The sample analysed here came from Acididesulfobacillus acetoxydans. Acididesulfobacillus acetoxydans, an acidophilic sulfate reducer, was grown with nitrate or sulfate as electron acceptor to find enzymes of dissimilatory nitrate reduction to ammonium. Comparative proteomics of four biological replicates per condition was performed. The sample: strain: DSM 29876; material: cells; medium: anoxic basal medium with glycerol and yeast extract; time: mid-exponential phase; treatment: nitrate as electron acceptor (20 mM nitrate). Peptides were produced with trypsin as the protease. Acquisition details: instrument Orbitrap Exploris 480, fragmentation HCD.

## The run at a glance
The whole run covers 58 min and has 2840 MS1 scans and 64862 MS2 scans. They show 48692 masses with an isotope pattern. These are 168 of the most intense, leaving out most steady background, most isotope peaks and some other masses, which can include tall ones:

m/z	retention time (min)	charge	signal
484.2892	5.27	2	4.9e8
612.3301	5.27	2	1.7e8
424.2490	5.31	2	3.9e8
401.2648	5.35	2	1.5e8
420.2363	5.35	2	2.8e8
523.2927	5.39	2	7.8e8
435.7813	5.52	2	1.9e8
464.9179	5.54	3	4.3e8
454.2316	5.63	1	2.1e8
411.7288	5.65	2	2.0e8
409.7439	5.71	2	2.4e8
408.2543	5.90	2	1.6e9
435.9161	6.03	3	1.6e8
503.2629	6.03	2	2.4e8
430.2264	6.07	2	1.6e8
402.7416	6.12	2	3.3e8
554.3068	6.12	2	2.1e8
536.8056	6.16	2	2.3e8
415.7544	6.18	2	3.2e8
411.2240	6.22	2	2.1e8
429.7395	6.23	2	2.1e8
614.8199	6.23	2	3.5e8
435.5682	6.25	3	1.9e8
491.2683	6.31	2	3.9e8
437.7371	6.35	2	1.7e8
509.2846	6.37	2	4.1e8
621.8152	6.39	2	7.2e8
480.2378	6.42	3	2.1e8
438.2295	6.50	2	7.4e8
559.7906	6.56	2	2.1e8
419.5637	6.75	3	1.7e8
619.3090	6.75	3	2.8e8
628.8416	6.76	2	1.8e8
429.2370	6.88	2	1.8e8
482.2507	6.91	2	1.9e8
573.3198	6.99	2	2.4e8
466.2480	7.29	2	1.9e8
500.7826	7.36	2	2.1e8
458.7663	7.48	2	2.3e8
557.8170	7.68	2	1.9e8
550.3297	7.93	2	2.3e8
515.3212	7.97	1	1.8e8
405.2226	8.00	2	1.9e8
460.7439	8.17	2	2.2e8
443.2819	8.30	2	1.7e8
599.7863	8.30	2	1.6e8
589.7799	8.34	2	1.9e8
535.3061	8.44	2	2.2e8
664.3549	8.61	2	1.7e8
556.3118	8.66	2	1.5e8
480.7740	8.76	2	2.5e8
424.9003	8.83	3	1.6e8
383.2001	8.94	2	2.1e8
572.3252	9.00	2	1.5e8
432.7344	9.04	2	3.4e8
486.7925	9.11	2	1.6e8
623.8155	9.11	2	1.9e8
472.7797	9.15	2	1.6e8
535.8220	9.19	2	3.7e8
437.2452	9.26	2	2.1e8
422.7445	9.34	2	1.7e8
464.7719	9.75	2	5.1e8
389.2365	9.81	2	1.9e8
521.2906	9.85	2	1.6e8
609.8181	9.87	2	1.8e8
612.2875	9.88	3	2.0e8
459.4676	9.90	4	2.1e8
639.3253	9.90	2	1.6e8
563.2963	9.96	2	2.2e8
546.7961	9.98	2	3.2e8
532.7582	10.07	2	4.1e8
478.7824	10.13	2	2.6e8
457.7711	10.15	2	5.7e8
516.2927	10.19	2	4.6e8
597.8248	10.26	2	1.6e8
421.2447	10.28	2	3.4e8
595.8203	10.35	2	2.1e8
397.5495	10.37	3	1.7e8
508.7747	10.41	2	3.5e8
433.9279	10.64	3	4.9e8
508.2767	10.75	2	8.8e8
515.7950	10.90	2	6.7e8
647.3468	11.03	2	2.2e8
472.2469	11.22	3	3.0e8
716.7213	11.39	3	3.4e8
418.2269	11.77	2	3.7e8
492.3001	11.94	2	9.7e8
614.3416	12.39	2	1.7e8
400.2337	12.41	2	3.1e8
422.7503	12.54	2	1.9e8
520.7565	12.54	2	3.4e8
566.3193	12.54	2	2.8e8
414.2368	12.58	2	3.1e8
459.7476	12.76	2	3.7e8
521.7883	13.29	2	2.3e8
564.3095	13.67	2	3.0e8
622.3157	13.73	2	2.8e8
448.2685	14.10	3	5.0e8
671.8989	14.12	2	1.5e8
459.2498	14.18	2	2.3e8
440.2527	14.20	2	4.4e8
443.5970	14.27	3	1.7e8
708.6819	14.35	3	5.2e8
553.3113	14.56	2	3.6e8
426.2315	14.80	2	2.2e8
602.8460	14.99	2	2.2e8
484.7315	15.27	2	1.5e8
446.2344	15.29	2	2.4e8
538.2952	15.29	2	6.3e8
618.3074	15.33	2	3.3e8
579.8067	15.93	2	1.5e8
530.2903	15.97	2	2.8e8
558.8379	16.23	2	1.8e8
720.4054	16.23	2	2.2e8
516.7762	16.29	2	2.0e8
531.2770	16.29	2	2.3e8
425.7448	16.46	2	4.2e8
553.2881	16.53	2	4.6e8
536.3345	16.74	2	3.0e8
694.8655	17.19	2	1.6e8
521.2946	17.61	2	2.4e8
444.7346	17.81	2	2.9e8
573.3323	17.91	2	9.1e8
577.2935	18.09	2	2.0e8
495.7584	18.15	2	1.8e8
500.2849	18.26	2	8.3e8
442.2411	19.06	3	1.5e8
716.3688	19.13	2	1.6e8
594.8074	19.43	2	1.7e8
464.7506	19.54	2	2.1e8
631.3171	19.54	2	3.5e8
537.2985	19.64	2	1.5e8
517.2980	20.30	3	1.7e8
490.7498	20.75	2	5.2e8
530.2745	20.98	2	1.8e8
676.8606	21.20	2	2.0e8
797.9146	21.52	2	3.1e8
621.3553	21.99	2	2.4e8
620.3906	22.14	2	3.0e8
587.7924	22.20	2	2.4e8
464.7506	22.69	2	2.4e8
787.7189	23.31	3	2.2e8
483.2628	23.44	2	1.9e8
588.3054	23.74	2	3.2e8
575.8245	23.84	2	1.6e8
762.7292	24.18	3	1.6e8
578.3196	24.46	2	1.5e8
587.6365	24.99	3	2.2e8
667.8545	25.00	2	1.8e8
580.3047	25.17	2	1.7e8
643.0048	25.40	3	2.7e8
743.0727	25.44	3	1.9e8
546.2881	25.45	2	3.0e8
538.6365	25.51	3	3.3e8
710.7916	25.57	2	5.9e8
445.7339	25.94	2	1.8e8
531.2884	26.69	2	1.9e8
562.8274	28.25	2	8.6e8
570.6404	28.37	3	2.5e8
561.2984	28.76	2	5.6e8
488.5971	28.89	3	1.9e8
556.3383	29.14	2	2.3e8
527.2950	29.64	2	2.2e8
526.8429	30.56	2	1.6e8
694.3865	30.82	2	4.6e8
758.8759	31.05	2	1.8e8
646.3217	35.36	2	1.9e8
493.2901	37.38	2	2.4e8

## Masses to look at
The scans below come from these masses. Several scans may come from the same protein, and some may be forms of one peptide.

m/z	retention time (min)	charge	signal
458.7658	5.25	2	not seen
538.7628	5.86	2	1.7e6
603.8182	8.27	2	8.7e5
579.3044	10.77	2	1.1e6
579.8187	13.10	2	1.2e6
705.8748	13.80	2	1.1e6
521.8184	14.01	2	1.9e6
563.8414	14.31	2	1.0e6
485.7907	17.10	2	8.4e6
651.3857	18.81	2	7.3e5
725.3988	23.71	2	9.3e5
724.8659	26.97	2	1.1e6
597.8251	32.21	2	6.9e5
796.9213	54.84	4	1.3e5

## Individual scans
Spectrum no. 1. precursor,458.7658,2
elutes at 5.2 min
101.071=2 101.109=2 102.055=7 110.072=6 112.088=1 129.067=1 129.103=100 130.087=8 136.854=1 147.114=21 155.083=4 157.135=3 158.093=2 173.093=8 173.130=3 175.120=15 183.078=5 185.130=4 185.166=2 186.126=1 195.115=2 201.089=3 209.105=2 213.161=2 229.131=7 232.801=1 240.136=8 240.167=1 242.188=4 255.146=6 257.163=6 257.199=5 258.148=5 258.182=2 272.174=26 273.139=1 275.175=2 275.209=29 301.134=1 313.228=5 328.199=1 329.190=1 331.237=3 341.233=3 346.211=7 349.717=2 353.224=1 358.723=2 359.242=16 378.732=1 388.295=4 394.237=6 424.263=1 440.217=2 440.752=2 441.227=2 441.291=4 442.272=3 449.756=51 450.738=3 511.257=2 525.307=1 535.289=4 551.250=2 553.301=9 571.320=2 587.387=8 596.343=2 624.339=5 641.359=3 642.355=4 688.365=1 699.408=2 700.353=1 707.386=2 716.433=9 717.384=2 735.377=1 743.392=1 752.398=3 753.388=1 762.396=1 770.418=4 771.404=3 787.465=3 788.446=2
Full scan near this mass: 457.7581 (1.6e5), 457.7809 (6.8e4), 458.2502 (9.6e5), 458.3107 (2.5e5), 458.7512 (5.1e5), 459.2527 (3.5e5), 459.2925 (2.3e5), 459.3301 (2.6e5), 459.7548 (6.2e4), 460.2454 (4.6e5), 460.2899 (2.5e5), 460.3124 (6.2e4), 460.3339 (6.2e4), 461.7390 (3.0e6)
Peptide: EAEKLAQK [0.80]
From: FlaG protein (DEACI_2062, A0A8S0XD64), if the peptide is right
What each peak is:
ion	m/z
imm(Q)	101.071
imm(K)	101.109
a1	102.055
y1-18	129.103
y1-17	130.087
y1	147.114
a2	173.093
b2-18	183.078
b2	201.089
y2-18	257.163
y2-17	258.148
y2	275.175
internal-KLA	313.228
y3-18	328.199
y3-17	329.190
y3	346.211
y6-18^2	349.717
y6^2	358.723
y7^2	394.237
b4-18	440.217
y4-17	442.272
parent-18^2	449.756
b5-18	553.301
b5	571.320
y5	587.387
b6-18	624.339
b6	642.355
y6-17	699.408
y6	716.433
b7-18	752.398
b7-17	753.388
b7	770.418
y7	787.465

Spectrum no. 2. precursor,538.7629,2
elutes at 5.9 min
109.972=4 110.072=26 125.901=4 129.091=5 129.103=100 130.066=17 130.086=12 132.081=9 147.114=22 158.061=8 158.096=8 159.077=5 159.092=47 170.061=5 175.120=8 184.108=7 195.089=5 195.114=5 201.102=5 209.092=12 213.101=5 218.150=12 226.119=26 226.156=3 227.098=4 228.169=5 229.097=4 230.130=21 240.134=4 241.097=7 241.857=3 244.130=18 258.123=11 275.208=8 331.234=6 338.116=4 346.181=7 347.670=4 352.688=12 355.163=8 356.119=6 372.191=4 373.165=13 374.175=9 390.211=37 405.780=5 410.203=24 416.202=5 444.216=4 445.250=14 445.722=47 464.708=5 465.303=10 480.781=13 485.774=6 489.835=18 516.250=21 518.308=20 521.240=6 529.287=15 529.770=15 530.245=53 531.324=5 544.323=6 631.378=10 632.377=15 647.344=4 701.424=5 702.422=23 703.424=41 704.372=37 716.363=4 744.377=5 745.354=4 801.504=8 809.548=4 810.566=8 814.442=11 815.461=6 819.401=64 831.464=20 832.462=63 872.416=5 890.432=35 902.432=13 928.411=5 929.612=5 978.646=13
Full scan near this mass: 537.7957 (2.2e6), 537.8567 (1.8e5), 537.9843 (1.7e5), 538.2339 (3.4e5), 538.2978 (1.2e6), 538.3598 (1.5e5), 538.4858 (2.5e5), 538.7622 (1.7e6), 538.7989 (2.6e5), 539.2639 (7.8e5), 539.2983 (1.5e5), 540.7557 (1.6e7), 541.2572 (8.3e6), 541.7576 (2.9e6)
Peptide: WADGEKGASR [0.99]
From: Riboflavin biosynthesis protein (DEACI_0963, A0A8S0WQC4)
What each peak is:
ion	m/z
imm(W)	159.092
y1	175.120
a2	230.130
b2	258.123
y7^2	352.688
internal-GEKG	372.191
y4	390.211
y8^2	410.203
y9^2	445.722
y5	518.308
parent-17^2	530.245
y6	647.344
y7	704.372
y8	819.401
y9	890.432
Further peaks fit a co-eluting peptide: DKEATAQLAK [z=2] - y1 147.114, y2 218.150, b2 244.130, y3 331.234, y6 631.378, y7 702.422, y8 831.464

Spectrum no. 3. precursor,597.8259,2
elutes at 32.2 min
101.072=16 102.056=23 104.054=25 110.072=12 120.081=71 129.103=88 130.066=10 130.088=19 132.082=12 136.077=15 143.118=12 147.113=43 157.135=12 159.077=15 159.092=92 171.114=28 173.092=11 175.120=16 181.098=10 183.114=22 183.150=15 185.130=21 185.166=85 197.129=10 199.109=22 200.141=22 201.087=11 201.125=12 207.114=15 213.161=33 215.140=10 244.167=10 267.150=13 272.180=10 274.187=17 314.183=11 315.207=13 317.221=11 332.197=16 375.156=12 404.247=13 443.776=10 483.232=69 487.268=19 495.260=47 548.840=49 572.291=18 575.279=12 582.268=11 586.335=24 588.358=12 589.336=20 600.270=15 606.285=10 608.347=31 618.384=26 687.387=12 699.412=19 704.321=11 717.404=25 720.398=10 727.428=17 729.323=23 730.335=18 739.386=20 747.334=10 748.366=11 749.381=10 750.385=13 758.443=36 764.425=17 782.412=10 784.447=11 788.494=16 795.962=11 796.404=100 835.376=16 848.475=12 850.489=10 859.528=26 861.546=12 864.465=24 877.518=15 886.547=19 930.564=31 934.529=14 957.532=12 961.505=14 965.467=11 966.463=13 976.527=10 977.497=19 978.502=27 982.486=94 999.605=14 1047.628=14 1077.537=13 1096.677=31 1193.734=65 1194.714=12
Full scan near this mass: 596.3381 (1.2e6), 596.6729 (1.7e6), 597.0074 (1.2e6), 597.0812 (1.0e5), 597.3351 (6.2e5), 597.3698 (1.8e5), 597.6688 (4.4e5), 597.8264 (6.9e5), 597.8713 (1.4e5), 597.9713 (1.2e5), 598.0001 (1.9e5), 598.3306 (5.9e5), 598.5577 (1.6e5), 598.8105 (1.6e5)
Peptide: VLWGMIYQGK [0.99]
From: ABC transporter periplasmic binding domain protein (DEACI_4055, A0A8S0WIB7)
What each peak is:
ion	m/z
imm(Q)	101.072
imm(M)	104.054
y1-18	129.103
y1-17	130.088
imm(Y)	136.077
y1	147.113
imm(W)	159.092
a2	185.166
b2	213.161
y3-18	314.183
y3	332.197
y8-17^2	483.232
y4	495.260
y5	608.347
y6	739.386
y7	796.404
y8-17	965.467
y8	982.486
Further peaks fit a co-eluting peptide: QVAEGDFLAAAVTLKEK [z=3] - b6 600.270, y5 618.384, b7 747.334, y7 788.494, y8 859.528, y9 930.564

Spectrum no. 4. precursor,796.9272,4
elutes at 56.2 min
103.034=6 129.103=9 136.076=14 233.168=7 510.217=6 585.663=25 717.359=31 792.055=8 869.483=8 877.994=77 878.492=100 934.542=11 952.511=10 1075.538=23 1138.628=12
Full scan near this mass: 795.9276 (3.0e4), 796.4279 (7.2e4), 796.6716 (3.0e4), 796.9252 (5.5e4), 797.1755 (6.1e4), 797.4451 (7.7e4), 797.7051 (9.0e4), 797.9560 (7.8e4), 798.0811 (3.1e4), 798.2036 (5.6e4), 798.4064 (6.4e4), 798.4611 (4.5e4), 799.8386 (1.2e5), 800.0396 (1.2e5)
Peptide: no peptide assigned

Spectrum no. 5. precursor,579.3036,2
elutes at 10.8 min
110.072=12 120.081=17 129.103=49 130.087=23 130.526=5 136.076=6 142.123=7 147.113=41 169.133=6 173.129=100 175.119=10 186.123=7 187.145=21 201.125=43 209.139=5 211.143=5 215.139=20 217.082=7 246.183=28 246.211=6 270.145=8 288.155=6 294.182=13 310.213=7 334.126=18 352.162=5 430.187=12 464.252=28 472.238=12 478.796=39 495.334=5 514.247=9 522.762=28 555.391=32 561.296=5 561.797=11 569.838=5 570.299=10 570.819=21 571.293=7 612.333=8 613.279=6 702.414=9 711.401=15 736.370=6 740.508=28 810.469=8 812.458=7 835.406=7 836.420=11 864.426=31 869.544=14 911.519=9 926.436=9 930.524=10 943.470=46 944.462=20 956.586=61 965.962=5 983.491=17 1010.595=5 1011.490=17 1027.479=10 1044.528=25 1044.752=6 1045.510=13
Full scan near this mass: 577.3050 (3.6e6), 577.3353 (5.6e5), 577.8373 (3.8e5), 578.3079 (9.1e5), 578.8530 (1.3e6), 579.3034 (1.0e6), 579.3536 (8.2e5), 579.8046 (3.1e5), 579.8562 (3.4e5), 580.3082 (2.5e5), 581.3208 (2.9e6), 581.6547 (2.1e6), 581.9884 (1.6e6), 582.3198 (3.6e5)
Peptide: LTSDRYQFK [0.99]
From: Trimethylamine methyltransferase MttB (DEACI_1255, A0A8S0WF18)
What each peak is:
ion	m/z
imm(F)	120.081
y1-18	129.103
y1-17	130.087
imm(Y)	136.076
y1	147.113
a2	187.145
b2	215.139
y2	294.182
y7^2	472.238
y8-17^2	514.247
y8^2	522.762
parent-18^2	570.299
b6	736.370
b7	864.426
y7-17	926.436
y7	943.470
b8	1011.490
y8-17	1027.479
y8	1044.528
Further peaks fit a co-eluting peptide: SLSEGKPLVVK [z=2] - b2 201.125, y2 246.183, b3 288.155, y5 555.391, y7 740.508, b8 812.458, b9 911.519, y9 956.586, b10 1010.595

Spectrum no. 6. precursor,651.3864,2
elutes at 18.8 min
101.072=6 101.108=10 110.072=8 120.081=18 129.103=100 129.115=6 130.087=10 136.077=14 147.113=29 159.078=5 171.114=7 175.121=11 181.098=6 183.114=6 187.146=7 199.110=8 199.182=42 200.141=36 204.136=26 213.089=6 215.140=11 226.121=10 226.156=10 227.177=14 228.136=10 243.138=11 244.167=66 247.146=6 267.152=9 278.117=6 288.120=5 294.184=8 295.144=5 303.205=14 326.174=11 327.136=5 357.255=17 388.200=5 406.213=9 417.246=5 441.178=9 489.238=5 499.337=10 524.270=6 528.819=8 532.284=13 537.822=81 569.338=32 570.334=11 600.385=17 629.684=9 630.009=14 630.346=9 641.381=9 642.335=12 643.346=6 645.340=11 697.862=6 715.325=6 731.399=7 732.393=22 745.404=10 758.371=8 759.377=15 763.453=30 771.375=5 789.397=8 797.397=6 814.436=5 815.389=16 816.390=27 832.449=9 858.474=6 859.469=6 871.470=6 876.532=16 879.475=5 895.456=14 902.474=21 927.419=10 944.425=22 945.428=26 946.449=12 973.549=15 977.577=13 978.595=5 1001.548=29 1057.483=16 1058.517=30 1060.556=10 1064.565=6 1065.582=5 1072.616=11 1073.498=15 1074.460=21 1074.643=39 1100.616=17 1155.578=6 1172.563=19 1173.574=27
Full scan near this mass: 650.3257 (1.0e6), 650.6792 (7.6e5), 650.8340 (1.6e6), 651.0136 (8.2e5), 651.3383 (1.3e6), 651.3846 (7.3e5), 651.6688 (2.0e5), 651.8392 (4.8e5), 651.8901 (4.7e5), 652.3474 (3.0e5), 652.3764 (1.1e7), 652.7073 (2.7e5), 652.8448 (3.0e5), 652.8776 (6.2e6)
Peptide: NLPTIYTPVKR [0.99]
From: ABC transporter periplasmic binding domain protein (DEACI_4055, A0A8S0WIB7)
What each peak is:
ion	m/z
imm(K)	101.108
imm(R)	129.115
imm(Y)	136.077
y1	175.121
a2	200.141
b2	228.136
y4	499.337
y9-18^2	528.819
y9^2	537.822
y5	600.385
y6	763.453
y7	876.532
y8	977.577
y9	1074.643
Further peaks fit a co-eluting peptide: KNYYYPDLPK [z=2] - y1 147.113, y2 244.167, y3 357.255, b3 406.213, y6 732.393, y7 895.456, b7 944.425, y9 1172.563

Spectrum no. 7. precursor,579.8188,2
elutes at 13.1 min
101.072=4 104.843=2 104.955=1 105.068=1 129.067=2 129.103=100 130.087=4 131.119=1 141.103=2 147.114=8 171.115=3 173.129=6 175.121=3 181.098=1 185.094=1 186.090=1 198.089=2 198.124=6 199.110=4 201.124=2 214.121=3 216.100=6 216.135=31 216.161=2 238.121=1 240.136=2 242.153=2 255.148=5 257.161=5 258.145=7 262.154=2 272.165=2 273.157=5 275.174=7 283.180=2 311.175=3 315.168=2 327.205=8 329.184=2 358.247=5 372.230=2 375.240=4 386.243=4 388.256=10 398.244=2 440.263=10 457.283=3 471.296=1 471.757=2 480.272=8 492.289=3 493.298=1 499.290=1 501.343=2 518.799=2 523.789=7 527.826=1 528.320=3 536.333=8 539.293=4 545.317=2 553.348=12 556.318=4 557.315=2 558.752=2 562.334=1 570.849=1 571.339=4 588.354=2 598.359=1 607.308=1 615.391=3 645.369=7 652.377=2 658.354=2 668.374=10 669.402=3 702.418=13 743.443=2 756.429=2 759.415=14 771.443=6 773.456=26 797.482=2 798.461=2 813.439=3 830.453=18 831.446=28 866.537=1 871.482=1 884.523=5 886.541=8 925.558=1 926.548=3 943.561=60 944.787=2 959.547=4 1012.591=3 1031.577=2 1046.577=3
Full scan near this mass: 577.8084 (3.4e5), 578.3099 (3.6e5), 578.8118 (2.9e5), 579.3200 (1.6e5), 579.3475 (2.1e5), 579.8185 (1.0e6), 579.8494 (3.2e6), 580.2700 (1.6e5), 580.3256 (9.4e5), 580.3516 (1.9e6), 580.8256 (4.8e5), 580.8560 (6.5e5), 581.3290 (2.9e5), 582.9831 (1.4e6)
Peptide: GASLANGNVISR [0.90]
From: ATP synthase subunit c (atpE, A0A8S0WVN1)
What each peak is:
ion	m/z
a2	101.072
b2	129.067
y1	175.121
b3-18	198.089
b3	216.100
y2	262.154
b4-18	311.175
b4	329.184
y3	375.240
y4-17	457.283
y5	588.354
y6	645.369
y7	759.415
y8-17	813.439
y8	830.453

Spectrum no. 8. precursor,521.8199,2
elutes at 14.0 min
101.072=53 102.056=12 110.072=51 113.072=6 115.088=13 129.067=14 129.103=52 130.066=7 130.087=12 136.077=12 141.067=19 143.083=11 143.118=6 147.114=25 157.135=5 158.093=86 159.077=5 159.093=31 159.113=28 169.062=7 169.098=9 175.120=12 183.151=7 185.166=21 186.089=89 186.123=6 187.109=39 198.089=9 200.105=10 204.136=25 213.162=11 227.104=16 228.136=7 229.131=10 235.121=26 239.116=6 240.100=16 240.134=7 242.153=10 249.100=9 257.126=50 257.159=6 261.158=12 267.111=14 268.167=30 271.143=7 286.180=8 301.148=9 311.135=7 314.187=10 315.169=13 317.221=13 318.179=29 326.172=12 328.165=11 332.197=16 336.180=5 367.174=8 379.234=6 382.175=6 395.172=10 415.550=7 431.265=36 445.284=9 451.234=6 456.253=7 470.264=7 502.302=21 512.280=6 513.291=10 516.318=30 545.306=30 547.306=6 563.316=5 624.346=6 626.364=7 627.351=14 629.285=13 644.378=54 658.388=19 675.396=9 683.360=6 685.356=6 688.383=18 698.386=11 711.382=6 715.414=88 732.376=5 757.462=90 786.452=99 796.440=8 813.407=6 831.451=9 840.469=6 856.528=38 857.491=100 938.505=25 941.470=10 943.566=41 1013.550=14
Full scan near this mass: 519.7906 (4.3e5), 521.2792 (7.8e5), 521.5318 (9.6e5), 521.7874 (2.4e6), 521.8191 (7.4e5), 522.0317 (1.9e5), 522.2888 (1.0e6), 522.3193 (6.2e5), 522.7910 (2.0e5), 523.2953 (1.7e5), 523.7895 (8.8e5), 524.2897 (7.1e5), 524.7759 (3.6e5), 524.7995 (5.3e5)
Peptide: VSVLQAQAVK [0.99]
From: Riboflavin biosynthesis protein (DEACI_0963, A0A8S0WQC4)
What each peak is:
ion	m/z
imm(Q)	101.072
y1-18	129.103
y1-17	130.087
y1	147.114
a2	159.113
b2-18	169.098
b2	187.109
b3-18	268.167
internal-AQA	271.143
b3	286.180
y3	317.221
internal-QAQ	328.165
y7^2	379.234
y4	445.284
y5	516.318
y6-17	627.351
y6	644.378
y7	757.462
y8	856.528
y9	943.566
Further peaks fit a co-eluting peptide: GAEHPHLAQKPEVWAVQGK [z=4] - b2 129.067, y2 204.136, y3 332.197, b4 395.172, y4 431.265, y5 502.302, b6 629.285, y6 688.383, b8 813.407, b9 941.470, y9 1013.550

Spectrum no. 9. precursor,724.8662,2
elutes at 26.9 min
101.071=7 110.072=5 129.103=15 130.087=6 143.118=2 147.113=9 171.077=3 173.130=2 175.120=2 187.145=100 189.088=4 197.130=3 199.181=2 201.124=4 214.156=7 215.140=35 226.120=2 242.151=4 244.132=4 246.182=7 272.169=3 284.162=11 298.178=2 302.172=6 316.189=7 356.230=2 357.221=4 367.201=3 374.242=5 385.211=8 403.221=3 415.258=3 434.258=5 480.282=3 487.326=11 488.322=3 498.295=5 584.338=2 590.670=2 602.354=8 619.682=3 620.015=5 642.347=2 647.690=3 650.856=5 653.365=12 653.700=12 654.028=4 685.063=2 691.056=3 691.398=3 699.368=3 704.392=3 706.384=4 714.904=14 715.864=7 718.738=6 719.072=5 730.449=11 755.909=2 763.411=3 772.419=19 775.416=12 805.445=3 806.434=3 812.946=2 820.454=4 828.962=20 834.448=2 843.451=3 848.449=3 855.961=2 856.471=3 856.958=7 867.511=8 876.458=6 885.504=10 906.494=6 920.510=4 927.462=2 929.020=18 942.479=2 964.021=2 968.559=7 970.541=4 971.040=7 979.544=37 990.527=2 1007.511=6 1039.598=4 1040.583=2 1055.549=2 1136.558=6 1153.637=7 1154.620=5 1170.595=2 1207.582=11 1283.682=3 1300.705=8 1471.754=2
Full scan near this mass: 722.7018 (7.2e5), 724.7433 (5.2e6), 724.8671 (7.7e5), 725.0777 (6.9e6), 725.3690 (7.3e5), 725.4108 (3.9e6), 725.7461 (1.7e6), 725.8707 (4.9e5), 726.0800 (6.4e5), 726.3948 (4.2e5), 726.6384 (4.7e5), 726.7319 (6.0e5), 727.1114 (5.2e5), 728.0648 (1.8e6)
Peptide: QLAEMTPEQFVR [0.90]
From: Riboflavin biosynthesis protein (DEACI_0963, A0A8S0WQC4)
What each peak is:
ion	m/z
a1	101.071
y1	175.120
a2	214.156
b2	242.151
parent-18^2	715.864
y6	775.416
y7	876.458
y8	1007.511
y9	1136.558
y10	1207.582
Further peaks fit a co-eluting peptide: TLTSLIDKFNATHKDIQVK [z=3] - y1 147.113, b2 215.140, y2 246.182, b3 316.189, y3 374.242, b4 403.221, y4 487.326, y5 602.354, y6 730.449, y7 867.511, y8 968.559, y9 1039.598, y10 1153.637, y11 1300.705

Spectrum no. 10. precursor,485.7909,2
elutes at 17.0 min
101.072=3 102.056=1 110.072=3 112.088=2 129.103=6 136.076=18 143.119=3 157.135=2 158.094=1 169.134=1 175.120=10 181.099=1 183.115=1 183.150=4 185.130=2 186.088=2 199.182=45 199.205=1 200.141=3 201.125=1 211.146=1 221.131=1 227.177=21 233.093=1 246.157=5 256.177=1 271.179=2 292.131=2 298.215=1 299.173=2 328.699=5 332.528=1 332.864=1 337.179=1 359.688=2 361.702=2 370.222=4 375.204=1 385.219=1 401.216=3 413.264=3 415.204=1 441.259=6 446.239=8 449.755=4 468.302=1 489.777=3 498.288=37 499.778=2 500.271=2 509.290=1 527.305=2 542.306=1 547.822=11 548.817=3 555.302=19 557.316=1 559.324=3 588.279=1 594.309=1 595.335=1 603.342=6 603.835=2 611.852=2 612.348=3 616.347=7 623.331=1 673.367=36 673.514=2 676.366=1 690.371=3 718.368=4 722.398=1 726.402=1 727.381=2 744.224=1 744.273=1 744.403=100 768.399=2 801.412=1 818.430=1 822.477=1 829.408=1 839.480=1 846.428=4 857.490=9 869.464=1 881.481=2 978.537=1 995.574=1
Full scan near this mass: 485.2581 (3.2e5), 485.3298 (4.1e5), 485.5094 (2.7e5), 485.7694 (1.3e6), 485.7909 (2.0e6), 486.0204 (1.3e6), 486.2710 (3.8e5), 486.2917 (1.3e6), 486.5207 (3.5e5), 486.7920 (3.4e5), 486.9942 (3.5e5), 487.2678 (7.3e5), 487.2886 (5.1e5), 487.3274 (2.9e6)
Peptide: LLAGGLAEAR [0.99]
From: Riboflavin biosynthesis protein (DEACI_0963, A0A8S0WQC4)
What each peak is:
ion	m/z
imm(E)	102.056
imm(R-17)	112.088
internal-LA-28	157.135
y1-17	158.094
y1	175.120
internal-LA	185.130
internal-AGG	186.088
a2	199.182
b2	227.177
y2	246.157
b3	298.215
internal-LAGG	299.173
y3	375.204
y4	446.239
y5	559.324
y6	616.347
y7	673.367
y8-18	726.402
y8-17	727.381
y8	744.403
y9-18	839.480
y9	857.490
Further peaks fit a co-eluting peptide: RVGGANYQVPIEVRPER [z=4] - b2 256.177, b4 370.222, y3 401.216, b5 441.259, b6 555.302, y4 557.316, b7 718.368, b8 846.428, y8 995.574

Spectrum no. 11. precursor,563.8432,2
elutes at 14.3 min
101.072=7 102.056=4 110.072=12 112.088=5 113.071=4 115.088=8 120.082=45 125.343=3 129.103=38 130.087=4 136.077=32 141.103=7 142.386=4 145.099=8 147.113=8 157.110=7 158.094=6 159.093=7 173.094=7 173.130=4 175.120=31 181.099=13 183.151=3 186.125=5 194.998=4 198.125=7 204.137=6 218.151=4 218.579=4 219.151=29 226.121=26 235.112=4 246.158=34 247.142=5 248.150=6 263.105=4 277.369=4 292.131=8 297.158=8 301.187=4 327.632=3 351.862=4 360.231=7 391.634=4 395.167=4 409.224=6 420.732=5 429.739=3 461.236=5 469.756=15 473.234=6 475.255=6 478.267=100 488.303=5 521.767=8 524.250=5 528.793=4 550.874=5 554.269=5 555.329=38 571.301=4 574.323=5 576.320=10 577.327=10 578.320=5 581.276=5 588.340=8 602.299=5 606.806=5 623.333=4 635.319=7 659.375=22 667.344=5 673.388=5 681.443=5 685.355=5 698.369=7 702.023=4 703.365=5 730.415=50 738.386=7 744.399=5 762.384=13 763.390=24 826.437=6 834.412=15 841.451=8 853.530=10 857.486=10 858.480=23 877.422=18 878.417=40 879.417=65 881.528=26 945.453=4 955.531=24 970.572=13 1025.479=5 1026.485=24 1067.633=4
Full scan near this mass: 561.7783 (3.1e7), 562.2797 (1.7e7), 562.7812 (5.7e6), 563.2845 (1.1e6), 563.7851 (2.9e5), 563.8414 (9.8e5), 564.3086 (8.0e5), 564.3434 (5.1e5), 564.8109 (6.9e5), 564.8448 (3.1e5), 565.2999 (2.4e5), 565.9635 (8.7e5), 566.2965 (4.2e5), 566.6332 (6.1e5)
Against scan 10, the neutral mass is about 156.10 Da heavier. Shared peaks include scan 10's y1, y2, y8 and y9.
Peptide: RLLAGGLAEAR [0.90]
From: Riboflavin biosynthesis protein (DEACI_0963, A0A8S0WQC4)
What each peak is:
ion	m/z
imm(E)	102.056
imm(R-17)	112.088
y1-18	157.110
y1-17	158.094
y1	175.120
y2	246.158
y9-17^2	420.732
parent-17^2	555.329
b7	681.443
y8	744.399
a9	853.530
y9	857.486
b9	881.528
y10	970.572
Further peaks fit a co-eluting peptide: ATPQAALDAAAK [z=2] - y1 147.113, b2 173.094, y2 218.151, y5 475.255, y6 588.340, y7 659.375, y8 730.415, y10 955.531

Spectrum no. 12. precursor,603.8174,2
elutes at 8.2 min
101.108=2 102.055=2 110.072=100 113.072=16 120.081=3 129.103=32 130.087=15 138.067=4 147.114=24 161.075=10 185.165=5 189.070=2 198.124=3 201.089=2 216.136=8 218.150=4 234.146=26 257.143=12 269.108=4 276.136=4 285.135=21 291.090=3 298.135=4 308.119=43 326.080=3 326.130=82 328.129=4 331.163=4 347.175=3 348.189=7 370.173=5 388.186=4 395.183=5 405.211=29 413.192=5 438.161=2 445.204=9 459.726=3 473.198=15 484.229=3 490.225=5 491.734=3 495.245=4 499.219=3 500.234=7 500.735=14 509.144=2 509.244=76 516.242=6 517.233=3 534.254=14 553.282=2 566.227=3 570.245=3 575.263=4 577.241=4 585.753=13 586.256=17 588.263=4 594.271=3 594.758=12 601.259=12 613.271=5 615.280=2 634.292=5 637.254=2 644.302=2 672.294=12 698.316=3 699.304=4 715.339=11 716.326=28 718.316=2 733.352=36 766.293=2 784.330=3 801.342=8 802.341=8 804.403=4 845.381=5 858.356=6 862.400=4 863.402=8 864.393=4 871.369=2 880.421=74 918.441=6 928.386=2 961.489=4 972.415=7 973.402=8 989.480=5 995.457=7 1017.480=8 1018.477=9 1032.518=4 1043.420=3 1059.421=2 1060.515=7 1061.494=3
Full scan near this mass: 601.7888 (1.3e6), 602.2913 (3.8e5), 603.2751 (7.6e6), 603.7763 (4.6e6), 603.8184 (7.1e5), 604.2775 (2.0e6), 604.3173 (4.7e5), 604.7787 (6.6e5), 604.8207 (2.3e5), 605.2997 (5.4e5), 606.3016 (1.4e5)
Peptide: ARYQDVANAAK [0.90]
From: Trimethylamine methyltransferase MttB (DEACI_1255, A0A8S0WF18)
What each peak is:
ion	m/z
imm(K)	101.108
y1-18	129.103
y1-17	130.087
y1	147.114
y2	218.150
b8^2	459.726
b9^2	495.245
b5	634.292
b6-18	715.339
b6-17	716.326
b6	733.352
b7	804.403
b8	918.441
y9-18	961.489
b9	989.480
a10	1032.518
b10	1060.515
Further peaks fit a co-eluting peptide: GMHFQAEGNSK [z=2] - b2 189.070, y2 234.146, b3 326.130, y3 348.189, y4 405.211, b4 473.198, y5 534.254, b5 601.259, b6 672.294, b8 858.356, y8 880.421, y9 1017.480

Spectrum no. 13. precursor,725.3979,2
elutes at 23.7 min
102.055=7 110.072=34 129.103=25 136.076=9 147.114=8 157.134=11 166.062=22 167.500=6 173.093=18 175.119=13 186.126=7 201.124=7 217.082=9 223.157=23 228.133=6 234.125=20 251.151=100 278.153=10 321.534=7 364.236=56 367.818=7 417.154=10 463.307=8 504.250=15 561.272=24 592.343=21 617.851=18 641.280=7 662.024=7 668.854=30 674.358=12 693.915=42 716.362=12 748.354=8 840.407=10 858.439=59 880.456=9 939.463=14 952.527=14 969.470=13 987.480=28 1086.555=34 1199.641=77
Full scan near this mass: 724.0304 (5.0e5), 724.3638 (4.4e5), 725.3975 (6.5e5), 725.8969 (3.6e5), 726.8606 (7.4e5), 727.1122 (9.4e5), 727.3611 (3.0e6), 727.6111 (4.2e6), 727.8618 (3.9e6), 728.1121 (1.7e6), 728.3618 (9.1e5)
Peptide: LHLVEPSLGPEMK [0.99]
From: Carbamoyl phosphate synthase large chain (carB, A0A8S0XCU6)
What each peak is:
ion	m/z
imm(E)	102.055
imm(H)	110.072
y1-18	129.103
y1	147.114
internal-SL	201.124
a2	223.157
b2	251.151
y2	278.153
b3	364.236
b4	463.307
y4	504.250
y5	561.272
b5	592.343
y12^2	668.854
y6	674.358
y8	858.439
y9-18	969.470
y9	987.480
y10	1086.555
y11	1199.641

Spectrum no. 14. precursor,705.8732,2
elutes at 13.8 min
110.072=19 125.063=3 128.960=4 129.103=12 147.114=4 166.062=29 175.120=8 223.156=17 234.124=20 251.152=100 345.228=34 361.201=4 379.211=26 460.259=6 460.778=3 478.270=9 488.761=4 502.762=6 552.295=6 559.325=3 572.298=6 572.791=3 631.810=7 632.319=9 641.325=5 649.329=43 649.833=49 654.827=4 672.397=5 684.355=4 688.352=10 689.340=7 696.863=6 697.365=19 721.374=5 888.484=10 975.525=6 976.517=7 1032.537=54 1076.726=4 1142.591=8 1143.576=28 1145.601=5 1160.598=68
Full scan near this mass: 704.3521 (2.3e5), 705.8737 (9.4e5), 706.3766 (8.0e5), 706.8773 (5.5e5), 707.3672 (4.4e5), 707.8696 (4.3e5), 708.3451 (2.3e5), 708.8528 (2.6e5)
Peptide: LHQGSSEIVDGIR [0.99]
From: Carbamoyl phosphate synthase large chain (carB, A0A8S0XCU6)
What each peak is:
ion	m/z
imm(H)	110.072
y1	175.120
a2	223.156
b2	251.152
y3	345.228
b3-18	361.201
b3	379.211
y4	460.259
y5	559.325
y12^2	649.329
y12^2 M+1	649.833
parent-18^2	696.863
parent-17^2	697.365
y8	888.484
y9	975.525
y10	1032.537
y11-18	1142.591
y11-17	1143.576
y11	1160.598

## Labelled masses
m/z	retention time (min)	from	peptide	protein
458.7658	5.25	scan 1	EAEKLAQK (uncertain)	FlaG protein (A0A8S0XD64), if the peptide is right
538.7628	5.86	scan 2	WADGEKGASR	Riboflavin biosynthesis protein (A0A8S0WQC4)
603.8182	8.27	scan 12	ARYQDVANAAK	Trimethylamine methyltransferase MttB (A0A8S0WF18)
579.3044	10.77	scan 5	LTSDRYQFK	Trimethylamine methyltransferase MttB (A0A8S0WF18)
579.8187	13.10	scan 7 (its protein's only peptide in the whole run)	GASLANGNVISR	atpE (rests on one peptide)
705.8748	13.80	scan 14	LHQGSSEIVDGIR	carB
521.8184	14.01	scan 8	VSVLQAQAVK	Riboflavin biosynthesis protein (A0A8S0WQC4)
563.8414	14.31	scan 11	RLLAGGLAEAR	Riboflavin biosynthesis protein (A0A8S0WQC4)
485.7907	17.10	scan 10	LLAGGLAEAR	Riboflavin biosynthesis protein (A0A8S0WQC4)
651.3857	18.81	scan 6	NLPTIYTPVKR	ABC transporter periplasmic binding domain protein (A0A8S0WIB7)
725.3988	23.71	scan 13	LHLVEPSLGPEMK	carB
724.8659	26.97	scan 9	QLAEMTPEQFVR	Riboflavin biosynthesis protein (A0A8S0WQC4)
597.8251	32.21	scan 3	VLWGMIYQGK	ABC transporter periplasmic binding domain protein (A0A8S0WIB7)
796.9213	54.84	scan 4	not assigned	-

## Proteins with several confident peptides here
- Scans 2, 8, 9, 10 and 11: 5 peptides of Riboflavin biosynthesis protein (DEACI_0963, A0A8S0WQC4). These scans cover residues 30-40, 94-105, 146-155 and 302-311 of its 311 residues.
- Scans 3 and 6: 2 peptides of ABC transporter periplasmic binding domain protein (DEACI_4055, A0A8S0WIB7). These scans cover residues 79-89 and 240-249 of its 376 residues.
- Scans 5 and 12: 2 peptides of Trimethylamine methyltransferase MttB (DEACI_1255, A0A8S0WF18). These scans cover residues 119-129 and 152-160 of its 485 residues.
- Scans 13 and 14: 2 peptides of Carbamoyl phosphate synthase large chain (carB, A0A8S0XCU6). These scans cover residues 892-904 and 986-998 of its 1058 residues.